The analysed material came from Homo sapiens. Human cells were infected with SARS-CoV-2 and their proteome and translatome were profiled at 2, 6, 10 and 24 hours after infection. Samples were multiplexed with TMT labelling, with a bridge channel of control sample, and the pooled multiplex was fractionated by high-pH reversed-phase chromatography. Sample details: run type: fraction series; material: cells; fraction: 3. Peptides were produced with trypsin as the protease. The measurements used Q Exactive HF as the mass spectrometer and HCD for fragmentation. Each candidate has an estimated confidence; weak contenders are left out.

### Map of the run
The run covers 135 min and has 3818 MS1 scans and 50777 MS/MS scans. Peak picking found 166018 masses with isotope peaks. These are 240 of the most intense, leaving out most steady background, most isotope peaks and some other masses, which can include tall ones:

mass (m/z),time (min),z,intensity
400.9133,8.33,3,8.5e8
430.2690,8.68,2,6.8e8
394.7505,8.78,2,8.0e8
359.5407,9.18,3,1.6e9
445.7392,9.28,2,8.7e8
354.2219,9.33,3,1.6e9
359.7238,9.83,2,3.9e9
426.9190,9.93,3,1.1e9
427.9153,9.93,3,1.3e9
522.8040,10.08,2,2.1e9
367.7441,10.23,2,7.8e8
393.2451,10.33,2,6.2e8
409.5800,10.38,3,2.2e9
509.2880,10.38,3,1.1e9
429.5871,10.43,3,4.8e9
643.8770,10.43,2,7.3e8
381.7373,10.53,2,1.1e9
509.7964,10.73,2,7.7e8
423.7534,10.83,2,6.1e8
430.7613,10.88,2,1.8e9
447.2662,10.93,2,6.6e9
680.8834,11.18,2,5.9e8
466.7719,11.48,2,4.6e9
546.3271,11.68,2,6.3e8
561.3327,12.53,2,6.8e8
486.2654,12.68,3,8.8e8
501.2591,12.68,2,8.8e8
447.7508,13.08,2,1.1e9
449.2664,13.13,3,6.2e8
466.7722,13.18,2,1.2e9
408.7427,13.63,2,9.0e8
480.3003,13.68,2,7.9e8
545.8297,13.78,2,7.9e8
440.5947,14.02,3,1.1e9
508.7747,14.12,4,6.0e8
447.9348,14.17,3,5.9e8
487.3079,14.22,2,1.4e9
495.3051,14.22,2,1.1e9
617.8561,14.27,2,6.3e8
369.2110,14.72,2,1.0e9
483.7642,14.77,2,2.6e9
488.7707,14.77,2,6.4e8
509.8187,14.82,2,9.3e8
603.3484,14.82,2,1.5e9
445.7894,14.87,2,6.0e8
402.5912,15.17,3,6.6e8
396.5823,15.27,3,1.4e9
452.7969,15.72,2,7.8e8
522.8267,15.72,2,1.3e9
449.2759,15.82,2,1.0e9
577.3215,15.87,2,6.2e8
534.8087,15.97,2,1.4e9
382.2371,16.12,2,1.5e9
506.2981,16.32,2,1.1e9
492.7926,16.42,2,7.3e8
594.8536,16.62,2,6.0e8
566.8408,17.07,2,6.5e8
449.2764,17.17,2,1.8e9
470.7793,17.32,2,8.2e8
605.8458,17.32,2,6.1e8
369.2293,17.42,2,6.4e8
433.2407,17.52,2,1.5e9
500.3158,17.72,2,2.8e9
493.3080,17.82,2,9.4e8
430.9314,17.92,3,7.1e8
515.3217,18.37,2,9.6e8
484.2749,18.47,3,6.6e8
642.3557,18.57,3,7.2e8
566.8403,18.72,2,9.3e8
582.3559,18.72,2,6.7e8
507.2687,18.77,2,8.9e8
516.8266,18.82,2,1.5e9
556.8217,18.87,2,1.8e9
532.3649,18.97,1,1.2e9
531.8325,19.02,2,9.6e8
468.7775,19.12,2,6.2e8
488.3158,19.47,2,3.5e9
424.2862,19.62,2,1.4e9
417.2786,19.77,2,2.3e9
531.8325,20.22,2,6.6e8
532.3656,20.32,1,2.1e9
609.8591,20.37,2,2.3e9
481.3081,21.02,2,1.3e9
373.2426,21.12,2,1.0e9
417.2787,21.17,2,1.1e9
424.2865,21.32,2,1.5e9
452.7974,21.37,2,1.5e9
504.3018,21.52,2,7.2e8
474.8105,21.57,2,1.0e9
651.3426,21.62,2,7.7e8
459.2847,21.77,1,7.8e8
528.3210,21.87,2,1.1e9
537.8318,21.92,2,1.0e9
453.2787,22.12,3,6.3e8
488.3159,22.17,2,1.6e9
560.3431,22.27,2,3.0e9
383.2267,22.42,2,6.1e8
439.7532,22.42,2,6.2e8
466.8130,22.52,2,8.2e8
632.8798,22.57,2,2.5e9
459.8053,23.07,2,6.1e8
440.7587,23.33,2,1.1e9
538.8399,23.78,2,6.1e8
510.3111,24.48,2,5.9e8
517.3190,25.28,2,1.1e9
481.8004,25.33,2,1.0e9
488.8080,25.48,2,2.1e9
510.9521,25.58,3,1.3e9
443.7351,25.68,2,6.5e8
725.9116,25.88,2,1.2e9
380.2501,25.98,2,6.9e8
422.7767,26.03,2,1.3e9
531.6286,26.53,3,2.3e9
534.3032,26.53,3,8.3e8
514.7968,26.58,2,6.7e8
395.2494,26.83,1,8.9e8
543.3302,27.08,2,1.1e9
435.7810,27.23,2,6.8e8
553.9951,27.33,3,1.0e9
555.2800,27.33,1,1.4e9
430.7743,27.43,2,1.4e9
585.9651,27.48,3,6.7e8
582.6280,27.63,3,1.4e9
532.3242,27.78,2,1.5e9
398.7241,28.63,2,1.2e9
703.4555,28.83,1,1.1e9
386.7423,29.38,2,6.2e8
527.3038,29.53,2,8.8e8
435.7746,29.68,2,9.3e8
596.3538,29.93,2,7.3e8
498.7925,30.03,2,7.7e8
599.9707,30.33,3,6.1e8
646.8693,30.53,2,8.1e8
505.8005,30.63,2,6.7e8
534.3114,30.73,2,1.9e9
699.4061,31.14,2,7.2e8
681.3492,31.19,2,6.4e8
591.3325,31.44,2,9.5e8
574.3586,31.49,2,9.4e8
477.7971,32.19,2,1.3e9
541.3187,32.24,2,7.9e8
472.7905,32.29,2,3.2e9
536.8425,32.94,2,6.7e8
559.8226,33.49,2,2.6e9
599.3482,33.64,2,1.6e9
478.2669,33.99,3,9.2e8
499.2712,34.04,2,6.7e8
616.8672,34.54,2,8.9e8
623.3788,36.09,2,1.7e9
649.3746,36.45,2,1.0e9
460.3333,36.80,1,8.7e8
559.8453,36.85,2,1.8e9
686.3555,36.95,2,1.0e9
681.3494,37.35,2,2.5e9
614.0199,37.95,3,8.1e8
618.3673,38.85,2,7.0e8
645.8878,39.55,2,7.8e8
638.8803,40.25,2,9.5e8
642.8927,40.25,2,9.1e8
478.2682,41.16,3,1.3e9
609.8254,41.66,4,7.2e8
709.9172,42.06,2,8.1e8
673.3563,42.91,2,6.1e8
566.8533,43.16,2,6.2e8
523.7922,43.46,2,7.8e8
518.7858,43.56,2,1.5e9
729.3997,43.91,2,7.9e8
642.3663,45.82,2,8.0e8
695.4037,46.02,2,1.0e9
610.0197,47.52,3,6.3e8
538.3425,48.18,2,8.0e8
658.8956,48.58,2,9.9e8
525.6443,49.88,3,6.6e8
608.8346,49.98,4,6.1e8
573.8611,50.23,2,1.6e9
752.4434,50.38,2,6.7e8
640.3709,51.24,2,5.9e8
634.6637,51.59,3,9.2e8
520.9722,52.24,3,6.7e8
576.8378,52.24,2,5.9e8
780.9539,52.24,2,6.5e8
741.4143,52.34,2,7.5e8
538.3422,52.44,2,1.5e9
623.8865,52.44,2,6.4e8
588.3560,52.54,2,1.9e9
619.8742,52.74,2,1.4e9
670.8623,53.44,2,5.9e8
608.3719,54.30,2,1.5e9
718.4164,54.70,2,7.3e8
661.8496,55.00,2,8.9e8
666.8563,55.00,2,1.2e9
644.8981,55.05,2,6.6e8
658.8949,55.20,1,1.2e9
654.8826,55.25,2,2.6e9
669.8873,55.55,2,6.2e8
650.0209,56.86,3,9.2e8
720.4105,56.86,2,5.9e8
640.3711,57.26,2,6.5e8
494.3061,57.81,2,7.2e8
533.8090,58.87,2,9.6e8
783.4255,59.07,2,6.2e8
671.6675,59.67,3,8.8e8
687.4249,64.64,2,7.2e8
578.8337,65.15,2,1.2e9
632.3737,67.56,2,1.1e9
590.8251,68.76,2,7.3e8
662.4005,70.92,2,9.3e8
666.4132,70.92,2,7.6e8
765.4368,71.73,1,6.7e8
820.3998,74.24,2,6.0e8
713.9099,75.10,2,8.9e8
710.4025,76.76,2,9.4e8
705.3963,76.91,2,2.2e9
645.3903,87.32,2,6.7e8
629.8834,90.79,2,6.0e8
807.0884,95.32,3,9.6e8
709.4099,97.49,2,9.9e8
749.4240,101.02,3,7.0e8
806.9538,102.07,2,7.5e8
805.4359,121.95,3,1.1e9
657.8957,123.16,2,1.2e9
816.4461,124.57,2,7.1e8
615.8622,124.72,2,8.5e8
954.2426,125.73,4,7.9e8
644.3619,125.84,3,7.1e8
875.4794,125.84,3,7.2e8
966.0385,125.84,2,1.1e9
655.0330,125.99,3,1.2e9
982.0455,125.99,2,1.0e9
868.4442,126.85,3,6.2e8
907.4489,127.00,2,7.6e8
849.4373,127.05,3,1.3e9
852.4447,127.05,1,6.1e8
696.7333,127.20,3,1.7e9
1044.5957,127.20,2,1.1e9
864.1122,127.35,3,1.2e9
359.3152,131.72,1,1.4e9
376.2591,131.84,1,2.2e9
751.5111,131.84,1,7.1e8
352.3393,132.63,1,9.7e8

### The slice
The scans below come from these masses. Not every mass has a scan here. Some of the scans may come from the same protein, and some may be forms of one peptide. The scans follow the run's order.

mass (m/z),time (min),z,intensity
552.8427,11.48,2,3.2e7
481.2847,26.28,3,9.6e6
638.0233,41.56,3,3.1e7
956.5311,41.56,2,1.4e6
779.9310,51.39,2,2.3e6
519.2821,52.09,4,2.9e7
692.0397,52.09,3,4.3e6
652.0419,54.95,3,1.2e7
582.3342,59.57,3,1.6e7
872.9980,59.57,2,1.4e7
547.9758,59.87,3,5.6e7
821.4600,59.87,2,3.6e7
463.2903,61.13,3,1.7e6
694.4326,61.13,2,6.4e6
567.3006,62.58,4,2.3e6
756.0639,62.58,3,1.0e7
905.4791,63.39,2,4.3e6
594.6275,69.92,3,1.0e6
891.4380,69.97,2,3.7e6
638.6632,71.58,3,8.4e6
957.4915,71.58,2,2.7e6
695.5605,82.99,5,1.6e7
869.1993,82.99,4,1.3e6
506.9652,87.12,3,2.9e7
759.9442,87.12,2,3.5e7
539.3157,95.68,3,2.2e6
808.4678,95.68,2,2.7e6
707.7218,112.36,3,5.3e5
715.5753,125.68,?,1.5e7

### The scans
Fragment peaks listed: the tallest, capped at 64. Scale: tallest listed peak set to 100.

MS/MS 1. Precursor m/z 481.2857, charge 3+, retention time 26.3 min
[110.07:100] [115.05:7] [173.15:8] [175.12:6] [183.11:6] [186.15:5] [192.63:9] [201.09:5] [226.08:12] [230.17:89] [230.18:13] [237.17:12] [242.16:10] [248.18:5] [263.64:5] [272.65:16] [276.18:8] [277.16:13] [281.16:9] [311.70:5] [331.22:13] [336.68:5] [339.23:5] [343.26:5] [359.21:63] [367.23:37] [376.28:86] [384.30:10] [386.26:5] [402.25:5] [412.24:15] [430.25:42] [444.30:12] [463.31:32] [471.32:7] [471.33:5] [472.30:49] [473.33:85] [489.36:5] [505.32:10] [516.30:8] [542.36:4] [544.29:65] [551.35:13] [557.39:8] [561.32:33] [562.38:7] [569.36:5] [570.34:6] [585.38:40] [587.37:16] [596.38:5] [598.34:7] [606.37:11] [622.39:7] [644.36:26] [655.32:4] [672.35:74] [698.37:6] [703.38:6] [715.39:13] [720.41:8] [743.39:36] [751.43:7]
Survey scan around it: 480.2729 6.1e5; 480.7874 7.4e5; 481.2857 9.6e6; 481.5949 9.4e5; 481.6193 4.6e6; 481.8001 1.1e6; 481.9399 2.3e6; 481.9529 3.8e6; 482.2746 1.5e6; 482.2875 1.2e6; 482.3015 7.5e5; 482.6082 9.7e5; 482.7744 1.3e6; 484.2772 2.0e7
Marked peaks: 376.28 = y1, 463.31 = y2, 562.38 = y3, 359.21 = y8^3, 367.23 = b1, 551.35 = b3, 276.18 = b3^2, 622.39 = b4, 311.70 = b4^2, 751.43 = b5, 339.23 = a1, 110.07 = immonium H, 230.17 = whole tag
Best candidate: (tmt)-HIAAEEVSK(tmt) [0.95]
Protein: Germinal-center associated nuclear protein (MCM3AP, O60318)

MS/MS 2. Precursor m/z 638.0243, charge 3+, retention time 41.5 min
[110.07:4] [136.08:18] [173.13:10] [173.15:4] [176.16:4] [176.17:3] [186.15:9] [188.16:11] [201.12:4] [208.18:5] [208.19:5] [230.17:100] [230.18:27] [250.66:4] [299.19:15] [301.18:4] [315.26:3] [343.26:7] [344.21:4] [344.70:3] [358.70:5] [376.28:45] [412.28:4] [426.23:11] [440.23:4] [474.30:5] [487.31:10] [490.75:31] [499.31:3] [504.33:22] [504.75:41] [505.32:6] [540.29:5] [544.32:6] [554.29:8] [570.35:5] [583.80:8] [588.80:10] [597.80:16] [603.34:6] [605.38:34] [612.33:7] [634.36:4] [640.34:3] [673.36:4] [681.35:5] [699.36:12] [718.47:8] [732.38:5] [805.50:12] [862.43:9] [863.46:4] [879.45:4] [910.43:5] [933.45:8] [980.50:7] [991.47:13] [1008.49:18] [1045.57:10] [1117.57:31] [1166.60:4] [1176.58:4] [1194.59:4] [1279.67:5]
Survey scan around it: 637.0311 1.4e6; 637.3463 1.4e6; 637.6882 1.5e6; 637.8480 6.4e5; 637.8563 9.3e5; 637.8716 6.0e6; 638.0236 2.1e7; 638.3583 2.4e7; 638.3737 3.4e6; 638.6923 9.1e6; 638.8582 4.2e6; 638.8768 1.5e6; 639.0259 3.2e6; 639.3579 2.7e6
Marked peaks: 376.28 = y1, 504.33 = y2, 605.38 = y3, 718.47 = y4, 805.50 = y5, 344.21 = b1, 250.66 = b2^2, 358.70 = b4^2, 879.45 = b5, 440.23 = b5^2, 1008.49 = b6, 504.75 = b6^2, 554.29 = b7^2, 1194.59 = b8, 597.80 = b8^2, 487.31 = y2-NH3, 612.33 = b3-NH3, 699.36 = b4-NH3, 862.43 = b5-NH3, 991.47 = b6-NH3, 1176.58 = b8-H2O, 588.80 = b8-H2O^2, 980.50 = a6, 1166.60 = a8, 173.13 = internal SL-CO, 201.12 = internal SL, 136.08 = immonium Y, 230.17 = whole tag
Best candidate: (tmt)-NRESYEVSLTQK(tmt) [0.99]
Protein: OCIA domain-containing protein 1 (OCIAD1, Q9NX40)

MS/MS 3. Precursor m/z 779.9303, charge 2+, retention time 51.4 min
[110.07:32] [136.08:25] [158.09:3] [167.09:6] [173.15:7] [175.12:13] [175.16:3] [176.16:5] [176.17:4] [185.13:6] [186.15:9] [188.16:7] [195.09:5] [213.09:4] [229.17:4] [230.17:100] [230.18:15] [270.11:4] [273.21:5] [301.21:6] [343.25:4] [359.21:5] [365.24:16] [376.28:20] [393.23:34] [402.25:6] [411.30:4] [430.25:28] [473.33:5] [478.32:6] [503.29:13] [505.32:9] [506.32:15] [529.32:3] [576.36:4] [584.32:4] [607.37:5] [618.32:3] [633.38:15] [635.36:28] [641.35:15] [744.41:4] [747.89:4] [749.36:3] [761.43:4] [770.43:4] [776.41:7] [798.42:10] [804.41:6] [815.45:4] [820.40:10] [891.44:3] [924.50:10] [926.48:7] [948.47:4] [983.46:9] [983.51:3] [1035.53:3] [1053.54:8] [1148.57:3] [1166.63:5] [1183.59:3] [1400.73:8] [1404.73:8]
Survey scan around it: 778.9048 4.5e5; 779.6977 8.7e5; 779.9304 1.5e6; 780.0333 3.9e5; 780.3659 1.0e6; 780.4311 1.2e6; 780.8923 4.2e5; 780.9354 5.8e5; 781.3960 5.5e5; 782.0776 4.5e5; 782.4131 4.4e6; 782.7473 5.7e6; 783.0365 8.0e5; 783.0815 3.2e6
Marked peaks: 376.28 = y1, 505.32 = y2, 576.36 = y3, 633.38 = y4, 761.43 = y5, 924.50 = y6, 1053.54 = y7, 1166.63 = y8, 393.23 = b1, 506.32 = b2, 635.36 = b3, 798.42 = b4, 926.48 = b5, 983.51 = b6, 1183.59 = b8, 744.41 = y5-NH3, 1035.53 = y7-H2O, 365.24 = a1, 478.32 = a2, 607.37 = a3, 770.43 = a4, 136.08 = immonium Y, 230.17 = whole tag
Best candidate: (tmt)-YIEYQGAEK(tmt) [0.99]
Protein: Solute carrier family 12 member 4 (SLC12A4, Q9UP95) (or a close relative)

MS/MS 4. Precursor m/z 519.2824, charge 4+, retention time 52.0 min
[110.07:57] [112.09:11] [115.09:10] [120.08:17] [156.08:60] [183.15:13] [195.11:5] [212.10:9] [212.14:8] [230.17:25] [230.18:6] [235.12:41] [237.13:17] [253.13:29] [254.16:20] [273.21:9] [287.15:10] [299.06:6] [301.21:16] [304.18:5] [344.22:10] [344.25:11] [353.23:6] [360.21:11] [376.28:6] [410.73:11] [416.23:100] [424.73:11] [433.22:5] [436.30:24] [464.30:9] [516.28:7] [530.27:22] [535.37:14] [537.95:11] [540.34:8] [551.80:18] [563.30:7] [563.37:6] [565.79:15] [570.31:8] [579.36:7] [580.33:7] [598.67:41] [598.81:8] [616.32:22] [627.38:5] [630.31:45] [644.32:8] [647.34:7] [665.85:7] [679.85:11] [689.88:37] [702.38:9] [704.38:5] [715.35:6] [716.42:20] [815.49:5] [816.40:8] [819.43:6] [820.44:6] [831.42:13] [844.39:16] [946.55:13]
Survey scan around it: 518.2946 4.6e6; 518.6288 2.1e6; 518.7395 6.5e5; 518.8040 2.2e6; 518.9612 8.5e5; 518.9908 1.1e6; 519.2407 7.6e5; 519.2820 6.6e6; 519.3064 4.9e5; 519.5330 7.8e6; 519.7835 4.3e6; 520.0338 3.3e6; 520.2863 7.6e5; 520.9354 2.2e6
Marked peaks: 156.08 = y1, 253.13 = y2, 716.42 = y6, 815.49 = y7, 301.21 = b1, 416.23 = b2, 563.30 = b3, 360.21 = b4^2, 424.73 = b5^2, 530.27 = b7^2, 565.79 = b8^2, 630.31 = b9^2, 679.85 = b10^2, 537.95 = b12^3, 570.31 = b13^3, 235.12 = y2-H2O, 702.38 = b4-NH3, 831.42 = b5-NH3, 273.21 = a1, 212.10 = internal PN, 254.16 = internal PR, 304.18 = internal FR, 353.23 = internal VPR, 433.22 = internal FRE, 464.30 = internal PRPI, 110.07 = immonium H, 112.09 = immonium R-NH3, 120.08 = immonium F, 230.17 = whole tag
Best candidate: (tmt)-ADFREPNAEVPRPIPH [0.99]
Protein: OCIA domain-containing protein 1 (OCIAD1, Q9NX40)

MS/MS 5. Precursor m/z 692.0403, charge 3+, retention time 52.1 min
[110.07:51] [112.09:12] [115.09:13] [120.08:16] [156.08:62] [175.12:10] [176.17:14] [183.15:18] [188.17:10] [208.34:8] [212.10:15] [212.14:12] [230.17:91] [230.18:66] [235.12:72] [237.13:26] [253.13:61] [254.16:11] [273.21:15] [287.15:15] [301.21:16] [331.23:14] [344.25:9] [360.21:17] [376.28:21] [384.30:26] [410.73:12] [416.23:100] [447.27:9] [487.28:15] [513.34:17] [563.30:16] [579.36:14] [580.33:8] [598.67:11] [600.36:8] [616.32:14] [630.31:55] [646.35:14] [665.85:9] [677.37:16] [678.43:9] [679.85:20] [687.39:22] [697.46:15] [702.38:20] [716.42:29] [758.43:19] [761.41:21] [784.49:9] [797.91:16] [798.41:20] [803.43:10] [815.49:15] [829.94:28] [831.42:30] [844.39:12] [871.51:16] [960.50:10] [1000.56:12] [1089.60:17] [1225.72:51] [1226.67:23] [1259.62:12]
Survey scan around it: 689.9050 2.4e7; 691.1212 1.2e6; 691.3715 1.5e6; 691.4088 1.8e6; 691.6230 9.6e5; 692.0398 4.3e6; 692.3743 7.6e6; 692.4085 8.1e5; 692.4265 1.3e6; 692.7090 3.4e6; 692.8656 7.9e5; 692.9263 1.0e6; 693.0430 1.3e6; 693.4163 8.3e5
Same neutral mass as scan 4, in a different charge state and at about the same time. Shared peaks include scan 4's b3, b4^2, b9^2, b10^2, y1, y2, y6 and y7.
Marked peaks: 156.08 = y1, 253.13 = y2, 716.42 = y6, 815.49 = y7, 1226.67 = y11, 829.94 = y14^2, 301.21 = b1, 416.23 = b2, 563.30 = b3, 360.21 = b4^2, 1259.62 = b9, 630.31 = b9^2, 679.85 = b10^2, 235.12 = y2-H2O, 702.38 = b4-NH3, 831.42 = b5-NH3, 797.91 = b12-NH3^2, 273.21 = a1, 212.10 = internal PN, 254.16 = internal PR, 110.07 = immonium H, 112.09 = immonium R-NH3, 120.08 = immonium F, 230.17 = whole tag, 798.41 = b12-NH3^2 isotope
Best candidate: (tmt)-ADFREPNAEVPRPIPH [0.99]
Protein: OCIA domain-containing protein 1 (OCIAD1, Q9NX40)

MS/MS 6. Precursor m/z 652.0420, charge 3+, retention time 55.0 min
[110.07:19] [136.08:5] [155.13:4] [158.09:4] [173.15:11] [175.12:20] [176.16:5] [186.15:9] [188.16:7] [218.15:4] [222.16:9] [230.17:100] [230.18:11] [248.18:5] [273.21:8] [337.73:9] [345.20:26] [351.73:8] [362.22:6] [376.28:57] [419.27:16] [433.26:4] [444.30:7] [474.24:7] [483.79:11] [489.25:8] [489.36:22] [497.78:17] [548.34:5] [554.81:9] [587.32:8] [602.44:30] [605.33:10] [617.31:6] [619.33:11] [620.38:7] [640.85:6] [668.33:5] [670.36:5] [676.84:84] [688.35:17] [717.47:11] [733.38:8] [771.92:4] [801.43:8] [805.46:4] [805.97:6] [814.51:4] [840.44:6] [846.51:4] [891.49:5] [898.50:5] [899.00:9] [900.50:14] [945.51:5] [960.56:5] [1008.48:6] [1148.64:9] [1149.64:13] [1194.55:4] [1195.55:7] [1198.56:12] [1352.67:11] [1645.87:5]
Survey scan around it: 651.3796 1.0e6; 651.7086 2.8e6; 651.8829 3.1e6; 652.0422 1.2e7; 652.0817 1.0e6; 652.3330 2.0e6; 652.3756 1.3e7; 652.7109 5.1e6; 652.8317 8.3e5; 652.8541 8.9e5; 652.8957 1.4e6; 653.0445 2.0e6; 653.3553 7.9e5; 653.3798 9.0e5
Marked peaks: 376.28 = y1, 489.36 = y2, 602.44 = y3, 717.47 = y4, 846.51 = y5, 960.56 = y6, 805.46 = y9^2, 345.20 = b1, 351.73 = b2^2, 433.26 = b3^2, 497.78 = b4^2, 554.81 = b5^2, 619.33 = b6^2, 1352.67 = b7, 676.84 = b7^2, 733.38 = b8^2, 668.33 = b7-NH3^2, 136.08 = immonium Y, 230.17 = whole tag, 805.97 = y9^2 isotope
Best candidate: (tmt)-DK(tmt)YENEDLIK(tmt) [0.99]
Protein: Coiled-coil domain-containing protein 25 (CCDC25, Q86WR0)

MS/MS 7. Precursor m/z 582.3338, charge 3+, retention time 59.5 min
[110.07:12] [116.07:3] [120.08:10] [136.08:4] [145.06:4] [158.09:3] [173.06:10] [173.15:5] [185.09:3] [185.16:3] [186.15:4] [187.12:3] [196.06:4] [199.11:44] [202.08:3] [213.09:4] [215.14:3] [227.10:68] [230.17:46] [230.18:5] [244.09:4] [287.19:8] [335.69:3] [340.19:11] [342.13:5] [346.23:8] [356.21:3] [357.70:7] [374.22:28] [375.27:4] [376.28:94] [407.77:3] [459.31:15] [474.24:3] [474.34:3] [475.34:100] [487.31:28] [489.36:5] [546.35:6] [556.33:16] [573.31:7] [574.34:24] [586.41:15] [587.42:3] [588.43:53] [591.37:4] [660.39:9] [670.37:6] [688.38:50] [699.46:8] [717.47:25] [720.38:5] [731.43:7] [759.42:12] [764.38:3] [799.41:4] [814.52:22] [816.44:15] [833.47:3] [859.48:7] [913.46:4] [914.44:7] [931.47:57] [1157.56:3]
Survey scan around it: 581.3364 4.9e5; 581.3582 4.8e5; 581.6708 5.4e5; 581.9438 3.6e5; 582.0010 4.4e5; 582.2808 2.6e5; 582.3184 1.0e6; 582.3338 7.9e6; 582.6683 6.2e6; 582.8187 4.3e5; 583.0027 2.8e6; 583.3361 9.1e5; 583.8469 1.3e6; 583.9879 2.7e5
Marked peaks: 376.28 = y1, 475.34 = y2, 588.43 = y3, 717.47 = y4, 814.52 = y5, 407.77 = y5^2, 287.19 = b1, 374.22 = b2, 487.31 = b3, 574.34 = b4, 688.38 = b5, 759.42 = b6, 816.44 = b7, 931.47 = b8, 1157.56 = b10, 699.46 = y4-H2O, 356.21 = b2-H2O, 556.33 = b4-H2O, 670.37 = b5-H2O, 799.41 = b7-NH3, 913.46 = b8-H2O, 914.44 = b8-NH3, 346.23 = a2, 459.31 = a3, 546.35 = a4, 660.39 = a5, 731.43 = a6, 145.06 = internal GD-CO, 173.06 = internal GD, 185.09 = internal DP-CO, 199.11 = internal PE-CO, 202.08 = internal SN, 213.09 = internal DP, 227.10 = internal PE, 244.09 = internal AGD, 340.19 = internal PEI, 342.13 = internal DPE, 230.17 = whole tag
Best candidate: (tmt)-GSLSNAGDPEIVK(tmt) [0.99]
Protein: Nardilysin (NRDC, O43847)

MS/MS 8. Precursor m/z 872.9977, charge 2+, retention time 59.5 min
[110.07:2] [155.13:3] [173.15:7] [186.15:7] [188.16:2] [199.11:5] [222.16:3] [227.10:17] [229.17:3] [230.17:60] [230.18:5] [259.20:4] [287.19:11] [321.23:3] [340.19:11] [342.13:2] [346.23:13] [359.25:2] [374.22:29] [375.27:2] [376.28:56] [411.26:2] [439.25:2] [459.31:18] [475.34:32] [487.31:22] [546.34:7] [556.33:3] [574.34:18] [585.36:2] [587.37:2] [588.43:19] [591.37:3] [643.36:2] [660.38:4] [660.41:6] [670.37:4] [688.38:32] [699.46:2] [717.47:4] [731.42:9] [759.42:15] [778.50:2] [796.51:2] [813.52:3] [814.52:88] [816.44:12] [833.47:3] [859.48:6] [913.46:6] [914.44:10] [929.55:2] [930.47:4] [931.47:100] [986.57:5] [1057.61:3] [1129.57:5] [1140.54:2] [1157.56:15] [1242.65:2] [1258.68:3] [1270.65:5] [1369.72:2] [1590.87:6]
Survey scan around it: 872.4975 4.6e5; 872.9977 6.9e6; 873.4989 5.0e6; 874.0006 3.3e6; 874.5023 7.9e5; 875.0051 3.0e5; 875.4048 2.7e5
Same neutral mass as scan 7, in a different charge state and at about the same time. Recurring here: that scan's b7, b8, b10, y1, y2, y3, y4 and y5.
Marked peaks: 376.28 = y1, 475.34 = y2, 588.43 = y3, 717.47 = y4, 814.52 = y5, 929.55 = y6, 986.57 = y7, 1057.61 = y8, 1258.68 = y10, 287.19 = b1, 374.22 = b2, 487.31 = b3, 574.34 = b4, 688.38 = b5, 759.42 = b6, 816.44 = b7, 931.47 = b8, 1157.56 = b10, 1270.65 = b11, 1369.72 = b12, 359.25 = y1-NH3, 699.46 = y4-H2O, 796.51 = y5-H2O, 556.33 = b4-H2O, 670.37 = b5-H2O, 913.46 = b8-H2O, 914.44 = b8-NH3, 1140.54 = b10-NH3, 259.20 = a1, 346.23 = a2, 459.31 = a3, 546.34 = a4, 660.38 = a5, 731.42 = a6, 1129.57 = a10, 1242.65 = a11, 199.11 = internal PE-CO, 227.10 = internal PE, 340.19 = internal PEI, 342.13 = internal DPE, 439.25 = internal PEIV, 230.17 = whole tag
Best candidate: (tmt)-GSLSNAGDPEIVK(tmt) [0.99]
Protein: Nardilysin (NRDC, O43847)

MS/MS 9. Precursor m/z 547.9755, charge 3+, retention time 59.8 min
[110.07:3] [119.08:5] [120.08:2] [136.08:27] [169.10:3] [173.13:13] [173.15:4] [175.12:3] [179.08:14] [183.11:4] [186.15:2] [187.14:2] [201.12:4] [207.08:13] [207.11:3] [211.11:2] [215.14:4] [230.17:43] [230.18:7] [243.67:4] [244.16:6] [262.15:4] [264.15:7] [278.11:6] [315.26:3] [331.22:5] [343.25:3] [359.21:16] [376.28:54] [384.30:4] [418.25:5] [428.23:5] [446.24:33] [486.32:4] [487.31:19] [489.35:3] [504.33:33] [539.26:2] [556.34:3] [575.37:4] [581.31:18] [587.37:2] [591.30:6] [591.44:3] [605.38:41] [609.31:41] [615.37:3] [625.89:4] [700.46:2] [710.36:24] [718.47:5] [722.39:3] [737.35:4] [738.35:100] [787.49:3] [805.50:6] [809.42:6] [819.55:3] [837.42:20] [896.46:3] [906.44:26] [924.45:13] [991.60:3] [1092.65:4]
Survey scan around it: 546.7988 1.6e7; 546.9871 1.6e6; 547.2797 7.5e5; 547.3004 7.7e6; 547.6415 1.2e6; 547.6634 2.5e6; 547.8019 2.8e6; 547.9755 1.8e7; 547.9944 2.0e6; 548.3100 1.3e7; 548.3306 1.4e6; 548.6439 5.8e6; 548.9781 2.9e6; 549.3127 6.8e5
Compared with scan 2, this peptide measures about 270.15 Da lighter. Shared peaks include scan 2's y1, y2, y3, y4 and y5. Shifted by that mass: scan 2's b5 to 609.31 (b3 here), b6 to 738.35 (b4 here), b8 to 924.45 (b6 here).
Marked peaks: 376.28 = y1, 504.33 = y2, 605.38 = y3, 718.47 = y4, 805.50 = y5, 359.21 = b1, 446.24 = b2, 609.31 = b3, 738.35 = b4, 837.42 = b5, 924.45 = b6, 486.32 = y2-H2O, 487.31 = y2-NH3, 244.16 = y2-NH3^2, 587.37 = y3-H2O, 700.46 = y4-H2O, 787.49 = y5-H2O, 428.23 = b2-H2O, 591.30 = b3-H2O, 906.44 = b6-H2O, 331.22 = a1, 418.25 = a2, 581.31 = a3, 710.36 = a4, 809.42 = a5, 896.46 = a6, 173.13 = internal SL-CO, 183.11 = internal SL-H2O, 187.14 = internal LT-CO, 201.12 = internal SL, 215.14 = internal LT, 136.08 = immonium Y, 230.17 = whole tag
Best candidate: (tmt)-ESYEVSLTQK(tmt) [0.99]
Protein: OCIA domain-containing protein 1 (OCIAD1, Q9NX40)

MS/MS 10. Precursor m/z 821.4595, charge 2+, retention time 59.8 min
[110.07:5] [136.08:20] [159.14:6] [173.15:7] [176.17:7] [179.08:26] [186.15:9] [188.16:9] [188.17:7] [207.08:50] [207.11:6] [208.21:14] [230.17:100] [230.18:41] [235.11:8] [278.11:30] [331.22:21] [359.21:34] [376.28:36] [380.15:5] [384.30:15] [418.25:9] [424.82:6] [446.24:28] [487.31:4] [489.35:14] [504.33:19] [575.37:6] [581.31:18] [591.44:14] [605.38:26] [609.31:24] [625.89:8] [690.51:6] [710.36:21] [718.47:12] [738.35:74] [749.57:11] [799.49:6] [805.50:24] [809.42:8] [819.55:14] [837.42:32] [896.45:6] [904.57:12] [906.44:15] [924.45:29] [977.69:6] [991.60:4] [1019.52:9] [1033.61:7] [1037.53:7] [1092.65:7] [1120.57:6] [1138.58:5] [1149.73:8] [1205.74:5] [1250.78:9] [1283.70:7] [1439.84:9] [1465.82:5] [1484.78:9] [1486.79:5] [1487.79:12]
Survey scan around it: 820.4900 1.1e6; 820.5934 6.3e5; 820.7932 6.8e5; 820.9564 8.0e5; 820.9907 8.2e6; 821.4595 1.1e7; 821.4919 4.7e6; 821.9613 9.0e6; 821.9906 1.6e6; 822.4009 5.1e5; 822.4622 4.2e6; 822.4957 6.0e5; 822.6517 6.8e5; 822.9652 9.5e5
The same neutral mass as scan 9, at another charge and at about the same time. Shared peaks include that scan's b4, b5, b6, y1, y2, y3, y4 and y5.
Marked peaks: 376.28 = y1, 504.33 = y2, 605.38 = y3, 718.47 = y4, 805.50 = y5, 904.57 = y6, 1033.61 = y7, 1283.70 = y9, 359.21 = b1, 446.24 = b2, 609.31 = b3, 738.35 = b4, 837.42 = b5, 924.45 = b6, 1037.53 = b7, 1138.58 = b8, 487.31 = y2-NH3, 906.44 = b6-H2O, 1019.52 = b7-H2O, 1120.57 = b8-H2O, 331.22 = a1, 418.25 = a2, 581.31 = a3, 710.36 = a4, 809.42 = a5, 896.45 = a6, 380.15 = internal SYE, 136.08 = immonium Y, 230.17 = whole tag
Best candidate: (tmt)-ESYEVSLTQK(tmt) [0.99]
Protein: OCIA domain-containing protein 1 (OCIAD1, Q9NX40)

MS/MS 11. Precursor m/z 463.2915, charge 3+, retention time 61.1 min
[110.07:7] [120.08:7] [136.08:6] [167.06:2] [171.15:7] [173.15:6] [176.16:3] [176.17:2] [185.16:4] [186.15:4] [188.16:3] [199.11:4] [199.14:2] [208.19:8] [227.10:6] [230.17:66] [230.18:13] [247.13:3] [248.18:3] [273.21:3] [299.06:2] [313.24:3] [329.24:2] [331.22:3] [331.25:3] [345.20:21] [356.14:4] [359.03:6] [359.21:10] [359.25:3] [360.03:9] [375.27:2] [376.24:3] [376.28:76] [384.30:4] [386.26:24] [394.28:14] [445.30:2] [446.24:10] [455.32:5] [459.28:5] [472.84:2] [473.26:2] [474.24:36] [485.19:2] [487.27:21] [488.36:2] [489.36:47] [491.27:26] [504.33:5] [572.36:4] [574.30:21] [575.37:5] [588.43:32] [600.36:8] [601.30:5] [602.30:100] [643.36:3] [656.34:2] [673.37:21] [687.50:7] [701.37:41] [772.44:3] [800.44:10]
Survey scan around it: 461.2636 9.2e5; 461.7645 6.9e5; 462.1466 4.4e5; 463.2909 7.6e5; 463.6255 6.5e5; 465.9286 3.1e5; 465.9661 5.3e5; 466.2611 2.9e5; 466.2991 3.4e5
Marked peaks: 376.28 = y1, 489.36 = y2, 588.43 = y3, 687.50 = y4, 345.20 = b1, 474.24 = b2, 602.30 = b3, 701.37 = b4, 800.44 = b5, 359.25 = y1-NH3, 446.24 = a2, 574.30 = a3, 673.37 = a4, 772.44 = a5, 171.15 = internal VV-CO, 199.14 = internal VV, 230.17 = whole tag
Best candidate: (tmt)-DEQVVVIK(tmt) [0.99]
Protein: Aprataxin (APTX, Q7Z2E3)

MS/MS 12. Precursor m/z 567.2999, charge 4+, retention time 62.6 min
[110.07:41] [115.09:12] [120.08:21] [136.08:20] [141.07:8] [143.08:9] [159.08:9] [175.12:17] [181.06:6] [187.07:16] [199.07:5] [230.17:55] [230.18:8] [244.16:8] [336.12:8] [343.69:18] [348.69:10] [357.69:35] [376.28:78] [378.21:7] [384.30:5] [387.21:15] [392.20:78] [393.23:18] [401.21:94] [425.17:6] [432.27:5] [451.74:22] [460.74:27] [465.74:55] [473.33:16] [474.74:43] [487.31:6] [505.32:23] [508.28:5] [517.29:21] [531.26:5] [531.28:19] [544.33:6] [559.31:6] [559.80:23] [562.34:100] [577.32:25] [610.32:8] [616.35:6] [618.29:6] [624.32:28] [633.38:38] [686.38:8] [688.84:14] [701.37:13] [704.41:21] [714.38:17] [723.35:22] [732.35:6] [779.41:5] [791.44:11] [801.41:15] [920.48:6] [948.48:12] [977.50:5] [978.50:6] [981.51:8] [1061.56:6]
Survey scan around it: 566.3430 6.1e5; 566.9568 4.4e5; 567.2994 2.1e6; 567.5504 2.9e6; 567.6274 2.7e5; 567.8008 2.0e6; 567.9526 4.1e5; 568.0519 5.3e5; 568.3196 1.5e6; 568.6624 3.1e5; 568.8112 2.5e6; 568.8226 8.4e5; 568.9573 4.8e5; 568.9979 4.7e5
Marked peaks: 376.28 = y1, 505.32 = y2, 562.34 = y3, 633.38 = y4, 704.41 = y5, 393.23 = b1, 577.32 = b3, 714.38 = b4, 357.69 = b4^2, 801.41 = b5, 401.21 = b5^2, 948.48 = b6, 474.74 = b6^2, 1061.56 = b7, 531.28 = b7^2, 559.80 = b8^2, 624.32 = b9^2, 688.84 = b10^2, 732.35 = b11^2, 487.31 = y2-H2O, 244.16 = y2-H2O^2, 544.33 = y3-H2O, 616.35 = y4-NH3, 559.31 = b3-H2O, 348.69 = b4-H2O^2, 392.20 = b5-H2O^2, 465.74 = b6-H2O^2, 723.35 = b11-H2O^2, 686.38 = a4, 920.48 = a6, 115.09 = internal AA-CO, 143.08 = internal AA, 159.08 = internal GE-CO, 187.07 = internal GE, 110.07 = immonium H, 120.08 = immonium F, 136.08 = immonium Y, 230.17 = whole tag
Best candidate: (tmt)-YPSHSFIGEESVAAGEK(tmt) [0.99]
Protein: Inositol monophosphatase 1 (IMPA1, P29218)

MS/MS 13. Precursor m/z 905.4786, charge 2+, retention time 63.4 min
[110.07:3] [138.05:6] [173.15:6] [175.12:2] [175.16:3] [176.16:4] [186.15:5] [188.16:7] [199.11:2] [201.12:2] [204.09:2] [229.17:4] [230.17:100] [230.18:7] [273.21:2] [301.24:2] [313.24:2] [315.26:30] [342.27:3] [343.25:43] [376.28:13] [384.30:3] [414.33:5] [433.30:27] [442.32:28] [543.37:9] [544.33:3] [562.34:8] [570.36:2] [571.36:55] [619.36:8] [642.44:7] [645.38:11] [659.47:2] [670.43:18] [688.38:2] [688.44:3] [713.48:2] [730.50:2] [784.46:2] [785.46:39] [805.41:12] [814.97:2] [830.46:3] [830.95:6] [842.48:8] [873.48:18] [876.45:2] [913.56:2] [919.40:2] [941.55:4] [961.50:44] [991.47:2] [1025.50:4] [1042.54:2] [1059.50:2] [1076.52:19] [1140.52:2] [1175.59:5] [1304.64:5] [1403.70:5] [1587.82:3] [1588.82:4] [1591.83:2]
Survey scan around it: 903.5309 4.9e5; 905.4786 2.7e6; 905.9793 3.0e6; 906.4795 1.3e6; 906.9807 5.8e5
Marked peaks: 376.28 = y1, 1025.50 = y6, 1140.52 = y7, 343.25 = b1, 571.36 = b3, 670.43 = b4, 785.46 = b5, 315.26 = a1, 543.37 = a3, 642.44 = a4, 230.17 = whole tag
Best candidate: (tmt)-ILDVDWC(cam)TSDK(tmt) [0.45]
Protein: WD repeat-containing protein 11 (WDR11, Q9BZH6), if the peptide is right

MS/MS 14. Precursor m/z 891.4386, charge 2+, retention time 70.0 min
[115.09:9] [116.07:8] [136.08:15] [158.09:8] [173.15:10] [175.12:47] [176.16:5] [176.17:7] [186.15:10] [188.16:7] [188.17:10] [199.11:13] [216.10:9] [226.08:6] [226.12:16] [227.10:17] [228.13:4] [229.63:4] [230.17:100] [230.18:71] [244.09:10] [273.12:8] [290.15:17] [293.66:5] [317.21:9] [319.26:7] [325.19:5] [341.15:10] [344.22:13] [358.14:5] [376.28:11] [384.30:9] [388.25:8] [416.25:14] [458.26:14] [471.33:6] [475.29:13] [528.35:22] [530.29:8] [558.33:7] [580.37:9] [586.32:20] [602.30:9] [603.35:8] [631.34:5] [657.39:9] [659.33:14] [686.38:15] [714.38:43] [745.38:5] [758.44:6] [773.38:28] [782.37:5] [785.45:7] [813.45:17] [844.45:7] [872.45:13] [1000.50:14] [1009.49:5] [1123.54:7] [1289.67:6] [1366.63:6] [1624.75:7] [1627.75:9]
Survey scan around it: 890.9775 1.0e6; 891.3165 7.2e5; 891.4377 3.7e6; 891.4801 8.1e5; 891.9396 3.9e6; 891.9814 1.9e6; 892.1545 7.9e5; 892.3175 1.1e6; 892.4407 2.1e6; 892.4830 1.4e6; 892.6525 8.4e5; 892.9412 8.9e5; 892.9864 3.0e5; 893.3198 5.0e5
Marked peaks: 175.12 = y1, 290.15 = y2, 782.37 = y6, 1009.49 = y8, 1123.54 = y9, 1366.63 = y11, 416.25 = b1, 530.29 = b2, 659.33 = b3, 773.38 = b4, 872.45 = b5, 1000.50 = b6, 158.09 = y1-NH3, 273.12 = y2-NH3, 388.25 = a1, 631.34 = a3, 745.38 = a4, 844.45 = a5, 358.14 = internal NEN, 136.08 = immonium Y, 230.17 = whole tag
Best candidate: (tmt)-WNENVQYLSEDR [0.99]
Protein: Origin recognition complex subunit 4 (ORC4, O43929)

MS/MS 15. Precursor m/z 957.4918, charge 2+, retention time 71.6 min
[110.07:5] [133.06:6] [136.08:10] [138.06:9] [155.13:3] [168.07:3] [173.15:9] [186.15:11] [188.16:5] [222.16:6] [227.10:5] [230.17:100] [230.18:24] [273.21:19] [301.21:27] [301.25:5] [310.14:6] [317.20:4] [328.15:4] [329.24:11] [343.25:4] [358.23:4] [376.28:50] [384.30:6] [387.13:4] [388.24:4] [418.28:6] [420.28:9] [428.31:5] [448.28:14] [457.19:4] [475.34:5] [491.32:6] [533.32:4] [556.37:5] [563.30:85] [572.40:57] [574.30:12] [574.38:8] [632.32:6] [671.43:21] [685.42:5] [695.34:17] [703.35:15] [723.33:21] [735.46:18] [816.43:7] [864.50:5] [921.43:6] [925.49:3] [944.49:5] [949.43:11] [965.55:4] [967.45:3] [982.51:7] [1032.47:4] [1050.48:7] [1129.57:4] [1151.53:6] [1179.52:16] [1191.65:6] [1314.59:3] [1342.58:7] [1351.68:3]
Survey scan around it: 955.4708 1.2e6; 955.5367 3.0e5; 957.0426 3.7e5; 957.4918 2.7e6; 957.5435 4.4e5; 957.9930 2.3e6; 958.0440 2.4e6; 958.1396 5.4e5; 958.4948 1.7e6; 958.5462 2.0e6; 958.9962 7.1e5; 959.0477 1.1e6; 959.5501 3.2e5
Marked peaks: 376.28 = y1, 475.34 = y2, 572.40 = y3, 735.46 = y4, 864.50 = y5, 965.55 = y6, 1191.65 = y8, 1351.68 = y9, 301.21 = b1, 448.28 = b2, 563.30 = b3, 723.33 = b4, 949.43 = b6, 1050.48 = b7, 1179.52 = b8, 1342.58 = b9, 1032.47 = b7-H2O, 273.21 = a1, 420.28 = a2, 695.34 = a4, 921.43 = a6, 1151.53 = a8, 1314.59 = a9, 227.10 = internal PE, 310.14 = internal PET-H2O, 328.15 = internal PET, 387.13 = internal C(cam)PE, 457.19 = internal PETE, 136.08 = immonium Y, 230.17 = whole tag
Best candidate: (tmt)-AFDC(cam)PETEYPVK(tmt) [0.99]
Protein: Nardilysin (NRDC, O43847)

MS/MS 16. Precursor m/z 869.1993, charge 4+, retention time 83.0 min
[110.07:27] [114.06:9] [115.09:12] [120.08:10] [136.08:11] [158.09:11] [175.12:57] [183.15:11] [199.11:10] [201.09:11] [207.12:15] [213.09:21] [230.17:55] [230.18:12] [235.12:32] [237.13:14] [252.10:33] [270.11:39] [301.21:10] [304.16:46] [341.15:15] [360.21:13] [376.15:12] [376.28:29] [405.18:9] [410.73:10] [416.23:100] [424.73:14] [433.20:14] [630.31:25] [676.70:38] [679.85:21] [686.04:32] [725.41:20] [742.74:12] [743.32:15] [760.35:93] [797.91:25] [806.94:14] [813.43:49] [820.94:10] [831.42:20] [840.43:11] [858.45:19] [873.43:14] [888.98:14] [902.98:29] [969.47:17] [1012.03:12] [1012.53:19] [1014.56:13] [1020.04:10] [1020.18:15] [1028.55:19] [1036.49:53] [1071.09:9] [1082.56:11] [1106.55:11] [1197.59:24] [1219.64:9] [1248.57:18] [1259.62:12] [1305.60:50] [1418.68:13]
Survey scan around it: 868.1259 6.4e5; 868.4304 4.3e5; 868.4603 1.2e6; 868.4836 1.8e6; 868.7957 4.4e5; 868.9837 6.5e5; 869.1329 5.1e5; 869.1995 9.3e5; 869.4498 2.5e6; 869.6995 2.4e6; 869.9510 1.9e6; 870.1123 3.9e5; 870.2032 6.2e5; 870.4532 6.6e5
Against scan 4, the neutral mass is about 1399.67 Da heavier. The peaks in common include that scan's b1, b2, b4^2, b5^2, b9^2 and b10^2.
Marked peaks: 175.12 = y1, 304.16 = y2, 433.20 = y3, 760.35 = y6, 873.43 = y7, 1036.49 = y8, 1248.57 = y10, 1305.60 = y11, 1418.68 = y12, 1020.18 = y26^3, 301.21 = b1, 416.23 = b2, 360.21 = b4^2, 424.73 = b5^2, 1259.62 = b9, 630.31 = b9^2, 679.85 = b10^2, 1028.55 = b16^2, 686.04 = b16^3, 742.74 = b18^3, 1219.64 = b20^2, 813.43 = b20^3, 158.09 = y1-NH3, 743.32 = y6-NH3, 831.42 = b5-NH3, 797.91 = b12-NH3^2, 902.98 = b14-NH3^2, 1020.04 = b16-NH3^2, 199.11 = internal PT, 201.09 = internal AE, 207.12 = internal PH-CO, 213.09 = internal PD, 235.12 = internal PH, 270.11 = internal GPD, 341.15 = internal EPN, 376.15 = internal PDY, 110.07 = immonium H, 120.08 = immonium F, 136.08 = immonium Y, 230.17 = whole tag
Best candidate: (tmt)-ADFREPNAEVPRPIPHIGPDYIPTEEER [0.99]
Protein: OCIA domain-containing protein 1 (OCIAD1, Q9NX40)

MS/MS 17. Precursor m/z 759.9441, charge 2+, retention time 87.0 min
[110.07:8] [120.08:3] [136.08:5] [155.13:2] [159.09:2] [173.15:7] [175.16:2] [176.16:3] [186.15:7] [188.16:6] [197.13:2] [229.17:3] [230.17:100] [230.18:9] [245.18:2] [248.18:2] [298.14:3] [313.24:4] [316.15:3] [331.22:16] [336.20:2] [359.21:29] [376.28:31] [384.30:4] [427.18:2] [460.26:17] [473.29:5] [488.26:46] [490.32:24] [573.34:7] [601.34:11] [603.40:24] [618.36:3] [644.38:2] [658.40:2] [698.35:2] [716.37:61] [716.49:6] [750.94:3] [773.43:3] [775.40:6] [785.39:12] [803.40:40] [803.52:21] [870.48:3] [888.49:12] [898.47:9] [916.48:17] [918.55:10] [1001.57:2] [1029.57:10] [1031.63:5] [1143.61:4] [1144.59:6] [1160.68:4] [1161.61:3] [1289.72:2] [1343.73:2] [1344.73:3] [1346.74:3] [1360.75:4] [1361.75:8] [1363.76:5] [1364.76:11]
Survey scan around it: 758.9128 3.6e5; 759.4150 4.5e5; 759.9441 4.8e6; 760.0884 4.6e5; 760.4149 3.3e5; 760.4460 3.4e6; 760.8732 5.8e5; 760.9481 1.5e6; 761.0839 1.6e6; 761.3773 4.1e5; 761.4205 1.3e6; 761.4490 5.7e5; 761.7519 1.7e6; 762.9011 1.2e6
Marked peaks: 376.28 = y1, 490.32 = y2, 603.40 = y3, 716.49 = y4, 803.52 = y5, 918.55 = y6, 1031.63 = y7, 1160.68 = y8, 359.21 = b1, 488.26 = b2, 601.34 = b3, 716.37 = b4, 803.40 = b5, 916.48 = b6, 1029.57 = b7, 1143.61 = b8, 473.29 = y2-NH3, 698.35 = b4-H2O, 785.39 = b5-H2O, 898.47 = b6-H2O, 331.22 = a1, 460.26 = a2, 573.34 = a3, 775.40 = a5, 888.49 = a6, 1001.57 = a7, 750.94 = precursor-H2O^2, 298.14 = internal IDS-H2O, 316.15 = internal IDS, 230.17 = whole tag
Best candidate: (tmt)-EEIDSILNK(tmt) [0.99]
Protein: Spermine synthase (SMS, P52788)

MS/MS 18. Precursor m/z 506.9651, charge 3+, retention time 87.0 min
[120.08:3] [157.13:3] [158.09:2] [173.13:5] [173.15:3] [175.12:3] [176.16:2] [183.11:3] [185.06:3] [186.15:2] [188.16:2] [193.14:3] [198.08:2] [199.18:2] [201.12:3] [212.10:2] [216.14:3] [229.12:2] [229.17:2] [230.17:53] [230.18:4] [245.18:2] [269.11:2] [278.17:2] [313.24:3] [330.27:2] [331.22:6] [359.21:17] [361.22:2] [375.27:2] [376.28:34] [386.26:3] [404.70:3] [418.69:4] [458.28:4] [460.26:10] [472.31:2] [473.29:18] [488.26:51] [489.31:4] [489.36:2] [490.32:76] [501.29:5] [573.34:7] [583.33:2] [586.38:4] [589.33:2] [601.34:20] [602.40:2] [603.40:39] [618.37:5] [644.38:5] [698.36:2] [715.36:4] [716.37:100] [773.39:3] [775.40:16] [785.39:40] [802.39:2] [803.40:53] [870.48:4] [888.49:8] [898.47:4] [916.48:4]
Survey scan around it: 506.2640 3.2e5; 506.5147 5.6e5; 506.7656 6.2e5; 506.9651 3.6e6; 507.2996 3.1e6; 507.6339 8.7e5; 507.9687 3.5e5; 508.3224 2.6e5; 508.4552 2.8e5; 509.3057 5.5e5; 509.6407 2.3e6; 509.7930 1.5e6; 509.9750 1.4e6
The same neutral mass as scan 17, at another charge and at about the same time. Recurring here: that scan's b2, b3, b4, b5, b6, y1, y2 and y3.
Marked peaks: 376.28 = y1, 490.32 = y2, 603.40 = y3, 359.21 = b1, 488.26 = b2, 601.34 = b3, 716.37 = b4, 803.40 = b5, 916.48 = b6, 472.31 = y2-H2O, 473.29 = y2-NH3, 586.38 = y3-NH3, 583.33 = b3-H2O, 698.36 = b4-H2O, 785.39 = b5-H2O, 898.47 = b6-H2O, 331.22 = a1, 460.26 = a2, 573.34 = a3, 775.40 = a5, 888.49 = a6, 501.29 = precursor-NH3^3, 173.13 = internal SI-CO, 183.11 = internal SI-H2O, 201.12 = internal SI, 229.12 = internal ID, 230.17 = whole tag
Best candidate: (tmt)-EEIDSILNK(tmt) [0.99]
Protein: Spermine synthase (SMS, P52788)

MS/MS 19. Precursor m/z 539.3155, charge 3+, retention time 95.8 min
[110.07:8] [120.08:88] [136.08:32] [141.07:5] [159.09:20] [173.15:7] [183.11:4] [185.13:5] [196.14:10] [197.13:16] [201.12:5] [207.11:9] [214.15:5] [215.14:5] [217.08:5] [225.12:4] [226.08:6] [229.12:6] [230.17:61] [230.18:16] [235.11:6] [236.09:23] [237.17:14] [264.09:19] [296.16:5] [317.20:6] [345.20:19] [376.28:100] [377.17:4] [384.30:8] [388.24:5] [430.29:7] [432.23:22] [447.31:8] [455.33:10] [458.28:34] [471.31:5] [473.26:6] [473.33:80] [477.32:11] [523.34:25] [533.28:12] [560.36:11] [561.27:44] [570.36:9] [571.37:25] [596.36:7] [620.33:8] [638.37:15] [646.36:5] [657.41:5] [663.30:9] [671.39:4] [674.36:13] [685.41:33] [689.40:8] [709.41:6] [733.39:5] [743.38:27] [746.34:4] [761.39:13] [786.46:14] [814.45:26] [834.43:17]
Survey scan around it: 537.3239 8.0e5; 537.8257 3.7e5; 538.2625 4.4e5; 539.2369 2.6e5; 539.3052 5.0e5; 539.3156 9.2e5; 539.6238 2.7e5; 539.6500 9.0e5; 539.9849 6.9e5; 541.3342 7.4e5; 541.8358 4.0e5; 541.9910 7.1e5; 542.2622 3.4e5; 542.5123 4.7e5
Marked peaks: 376.28 = y1, 473.33 = y2, 237.17 = y2^2, 560.36 = y3, 689.40 = y4, 345.20 = b1, 458.28 = b2, 571.37 = b3, 685.41 = b4, 814.45 = b5, 671.39 = y4-H2O, 317.20 = a1, 430.29 = a2, 657.41 = a4, 786.46 = a5, 230.17 = whole tag
Best candidate: (tmt)-DLLNELESPK(tmt) [0.99]
Protein: WD repeat-containing protein 11 (WDR11, Q9BZH6)

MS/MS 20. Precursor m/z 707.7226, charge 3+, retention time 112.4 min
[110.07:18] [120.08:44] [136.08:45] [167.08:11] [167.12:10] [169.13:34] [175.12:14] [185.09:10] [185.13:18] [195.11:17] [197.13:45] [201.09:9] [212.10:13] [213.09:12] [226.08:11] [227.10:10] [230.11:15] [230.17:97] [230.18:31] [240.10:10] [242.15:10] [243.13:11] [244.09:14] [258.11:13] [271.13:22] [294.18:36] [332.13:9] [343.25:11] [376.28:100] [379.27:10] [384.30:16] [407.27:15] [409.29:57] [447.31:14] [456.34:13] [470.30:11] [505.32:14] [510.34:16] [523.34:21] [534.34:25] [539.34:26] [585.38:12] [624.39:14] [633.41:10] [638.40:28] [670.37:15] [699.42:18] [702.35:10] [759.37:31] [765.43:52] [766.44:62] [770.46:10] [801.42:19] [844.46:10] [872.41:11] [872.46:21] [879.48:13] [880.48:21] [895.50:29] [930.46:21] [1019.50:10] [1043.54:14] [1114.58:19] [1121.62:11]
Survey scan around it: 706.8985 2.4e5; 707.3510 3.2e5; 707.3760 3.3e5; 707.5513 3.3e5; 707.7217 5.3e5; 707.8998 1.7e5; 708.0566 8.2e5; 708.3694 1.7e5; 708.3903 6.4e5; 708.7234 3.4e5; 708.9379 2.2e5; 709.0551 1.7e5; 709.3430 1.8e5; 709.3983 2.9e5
Marked peaks: 376.28 = y1, 447.31 = y2, 534.34 = y3, 633.41 = y4, 702.35 = b4, 759.37 = b5, 872.46 = b6, 1019.50 = b7, 844.46 = a6, 230.17 = whole tag
Best candidate: (tmt)-EVEDGLM(ox)LQDLVSAK(tmt) [0.99]
Protein: Germinal-center associated nuclear protein (MCM3AP, O60318)

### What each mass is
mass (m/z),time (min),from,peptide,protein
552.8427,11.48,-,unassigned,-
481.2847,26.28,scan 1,(tmt)-HIAAEEVSK(tmt),MCM3AP
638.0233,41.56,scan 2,(tmt)-NRESYEVSLTQK(tmt),OCIAD1
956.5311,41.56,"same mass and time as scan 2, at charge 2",(tmt)-NRESYEVSLTQK(tmt),OCIAD1
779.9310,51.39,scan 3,(tmt)-YIEYQGAEK(tmt),SLC12A4 (or a close relative)
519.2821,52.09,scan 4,(tmt)-ADFREPNAEVPRPIPH,OCIAD1
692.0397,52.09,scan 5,(tmt)-ADFREPNAEVPRPIPH,OCIAD1
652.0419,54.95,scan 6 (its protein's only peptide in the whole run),(tmt)-DK(tmt)YENEDLIK(tmt),CCDC25 (rests on one peptide)
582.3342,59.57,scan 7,(tmt)-GSLSNAGDPEIVK(tmt),NRDC
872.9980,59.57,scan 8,(tmt)-GSLSNAGDPEIVK(tmt),NRDC
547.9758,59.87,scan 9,(tmt)-ESYEVSLTQK(tmt),OCIAD1
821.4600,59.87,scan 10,(tmt)-ESYEVSLTQK(tmt),OCIAD1
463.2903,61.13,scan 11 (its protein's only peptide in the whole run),(tmt)-DEQVVVIK(tmt),APTX (rests on one peptide)
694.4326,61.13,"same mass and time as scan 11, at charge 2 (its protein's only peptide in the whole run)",(tmt)-DEQVVVIK(tmt),APTX (rests on one peptide)
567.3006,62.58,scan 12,(tmt)-YPSHSFIGEESVAAGEK(tmt),IMPA1
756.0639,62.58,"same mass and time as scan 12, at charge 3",(tmt)-YPSHSFIGEESVAAGEK(tmt),IMPA1
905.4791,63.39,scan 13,(tmt)-ILDVDWC(cam)TSDK(tmt) (only a guess),"WDR11, if the peptide is right"
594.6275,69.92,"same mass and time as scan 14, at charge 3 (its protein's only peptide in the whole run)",(tmt)-WNENVQYLSEDR,ORC4 (rests on one peptide)
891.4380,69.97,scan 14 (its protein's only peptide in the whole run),(tmt)-WNENVQYLSEDR,ORC4 (rests on one peptide)
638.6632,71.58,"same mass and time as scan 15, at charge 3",(tmt)-AFDC(cam)PETEYPVK(tmt),NRDC
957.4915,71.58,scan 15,(tmt)-AFDC(cam)PETEYPVK(tmt),NRDC
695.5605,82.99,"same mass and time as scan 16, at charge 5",(tmt)-ADFREPNAEVPRPIPHIGPDYIPTEEER,OCIAD1
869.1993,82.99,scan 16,(tmt)-ADFREPNAEVPRPIPHIGPDYIPTEEER,OCIAD1
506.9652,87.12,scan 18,(tmt)-EEIDSILNK(tmt),SMS
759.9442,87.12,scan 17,(tmt)-EEIDSILNK(tmt),SMS
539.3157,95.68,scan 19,(tmt)-DLLNELESPK(tmt),WDR11
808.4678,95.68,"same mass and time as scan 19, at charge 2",(tmt)-DLLNELESPK(tmt),WDR11
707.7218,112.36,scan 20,(tmt)-EVEDGLM(ox)LQDLVSAK(tmt),MCM3AP
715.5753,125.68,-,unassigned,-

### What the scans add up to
- Scans 1 and 20: 2 peptides of Germinal-center associated nuclear protein (MCM3AP, O60318). These scans cover residues 1132-1140 and 1513-1527 of its 1980 residues.
- Scans 2, 4, 5, 9, 10 and 16: 4 peptides of OCIA domain-containing protein 1 (OCIAD1, Q9NX40). These scans cover residues 5-32 and 206-217 of its 245 residues.
- Scans 7, 8 and 15: 2 peptides of Nardilysin (NRDC, O43847). These scans cover residues 93-105 and 671-682 of its 1151 residues.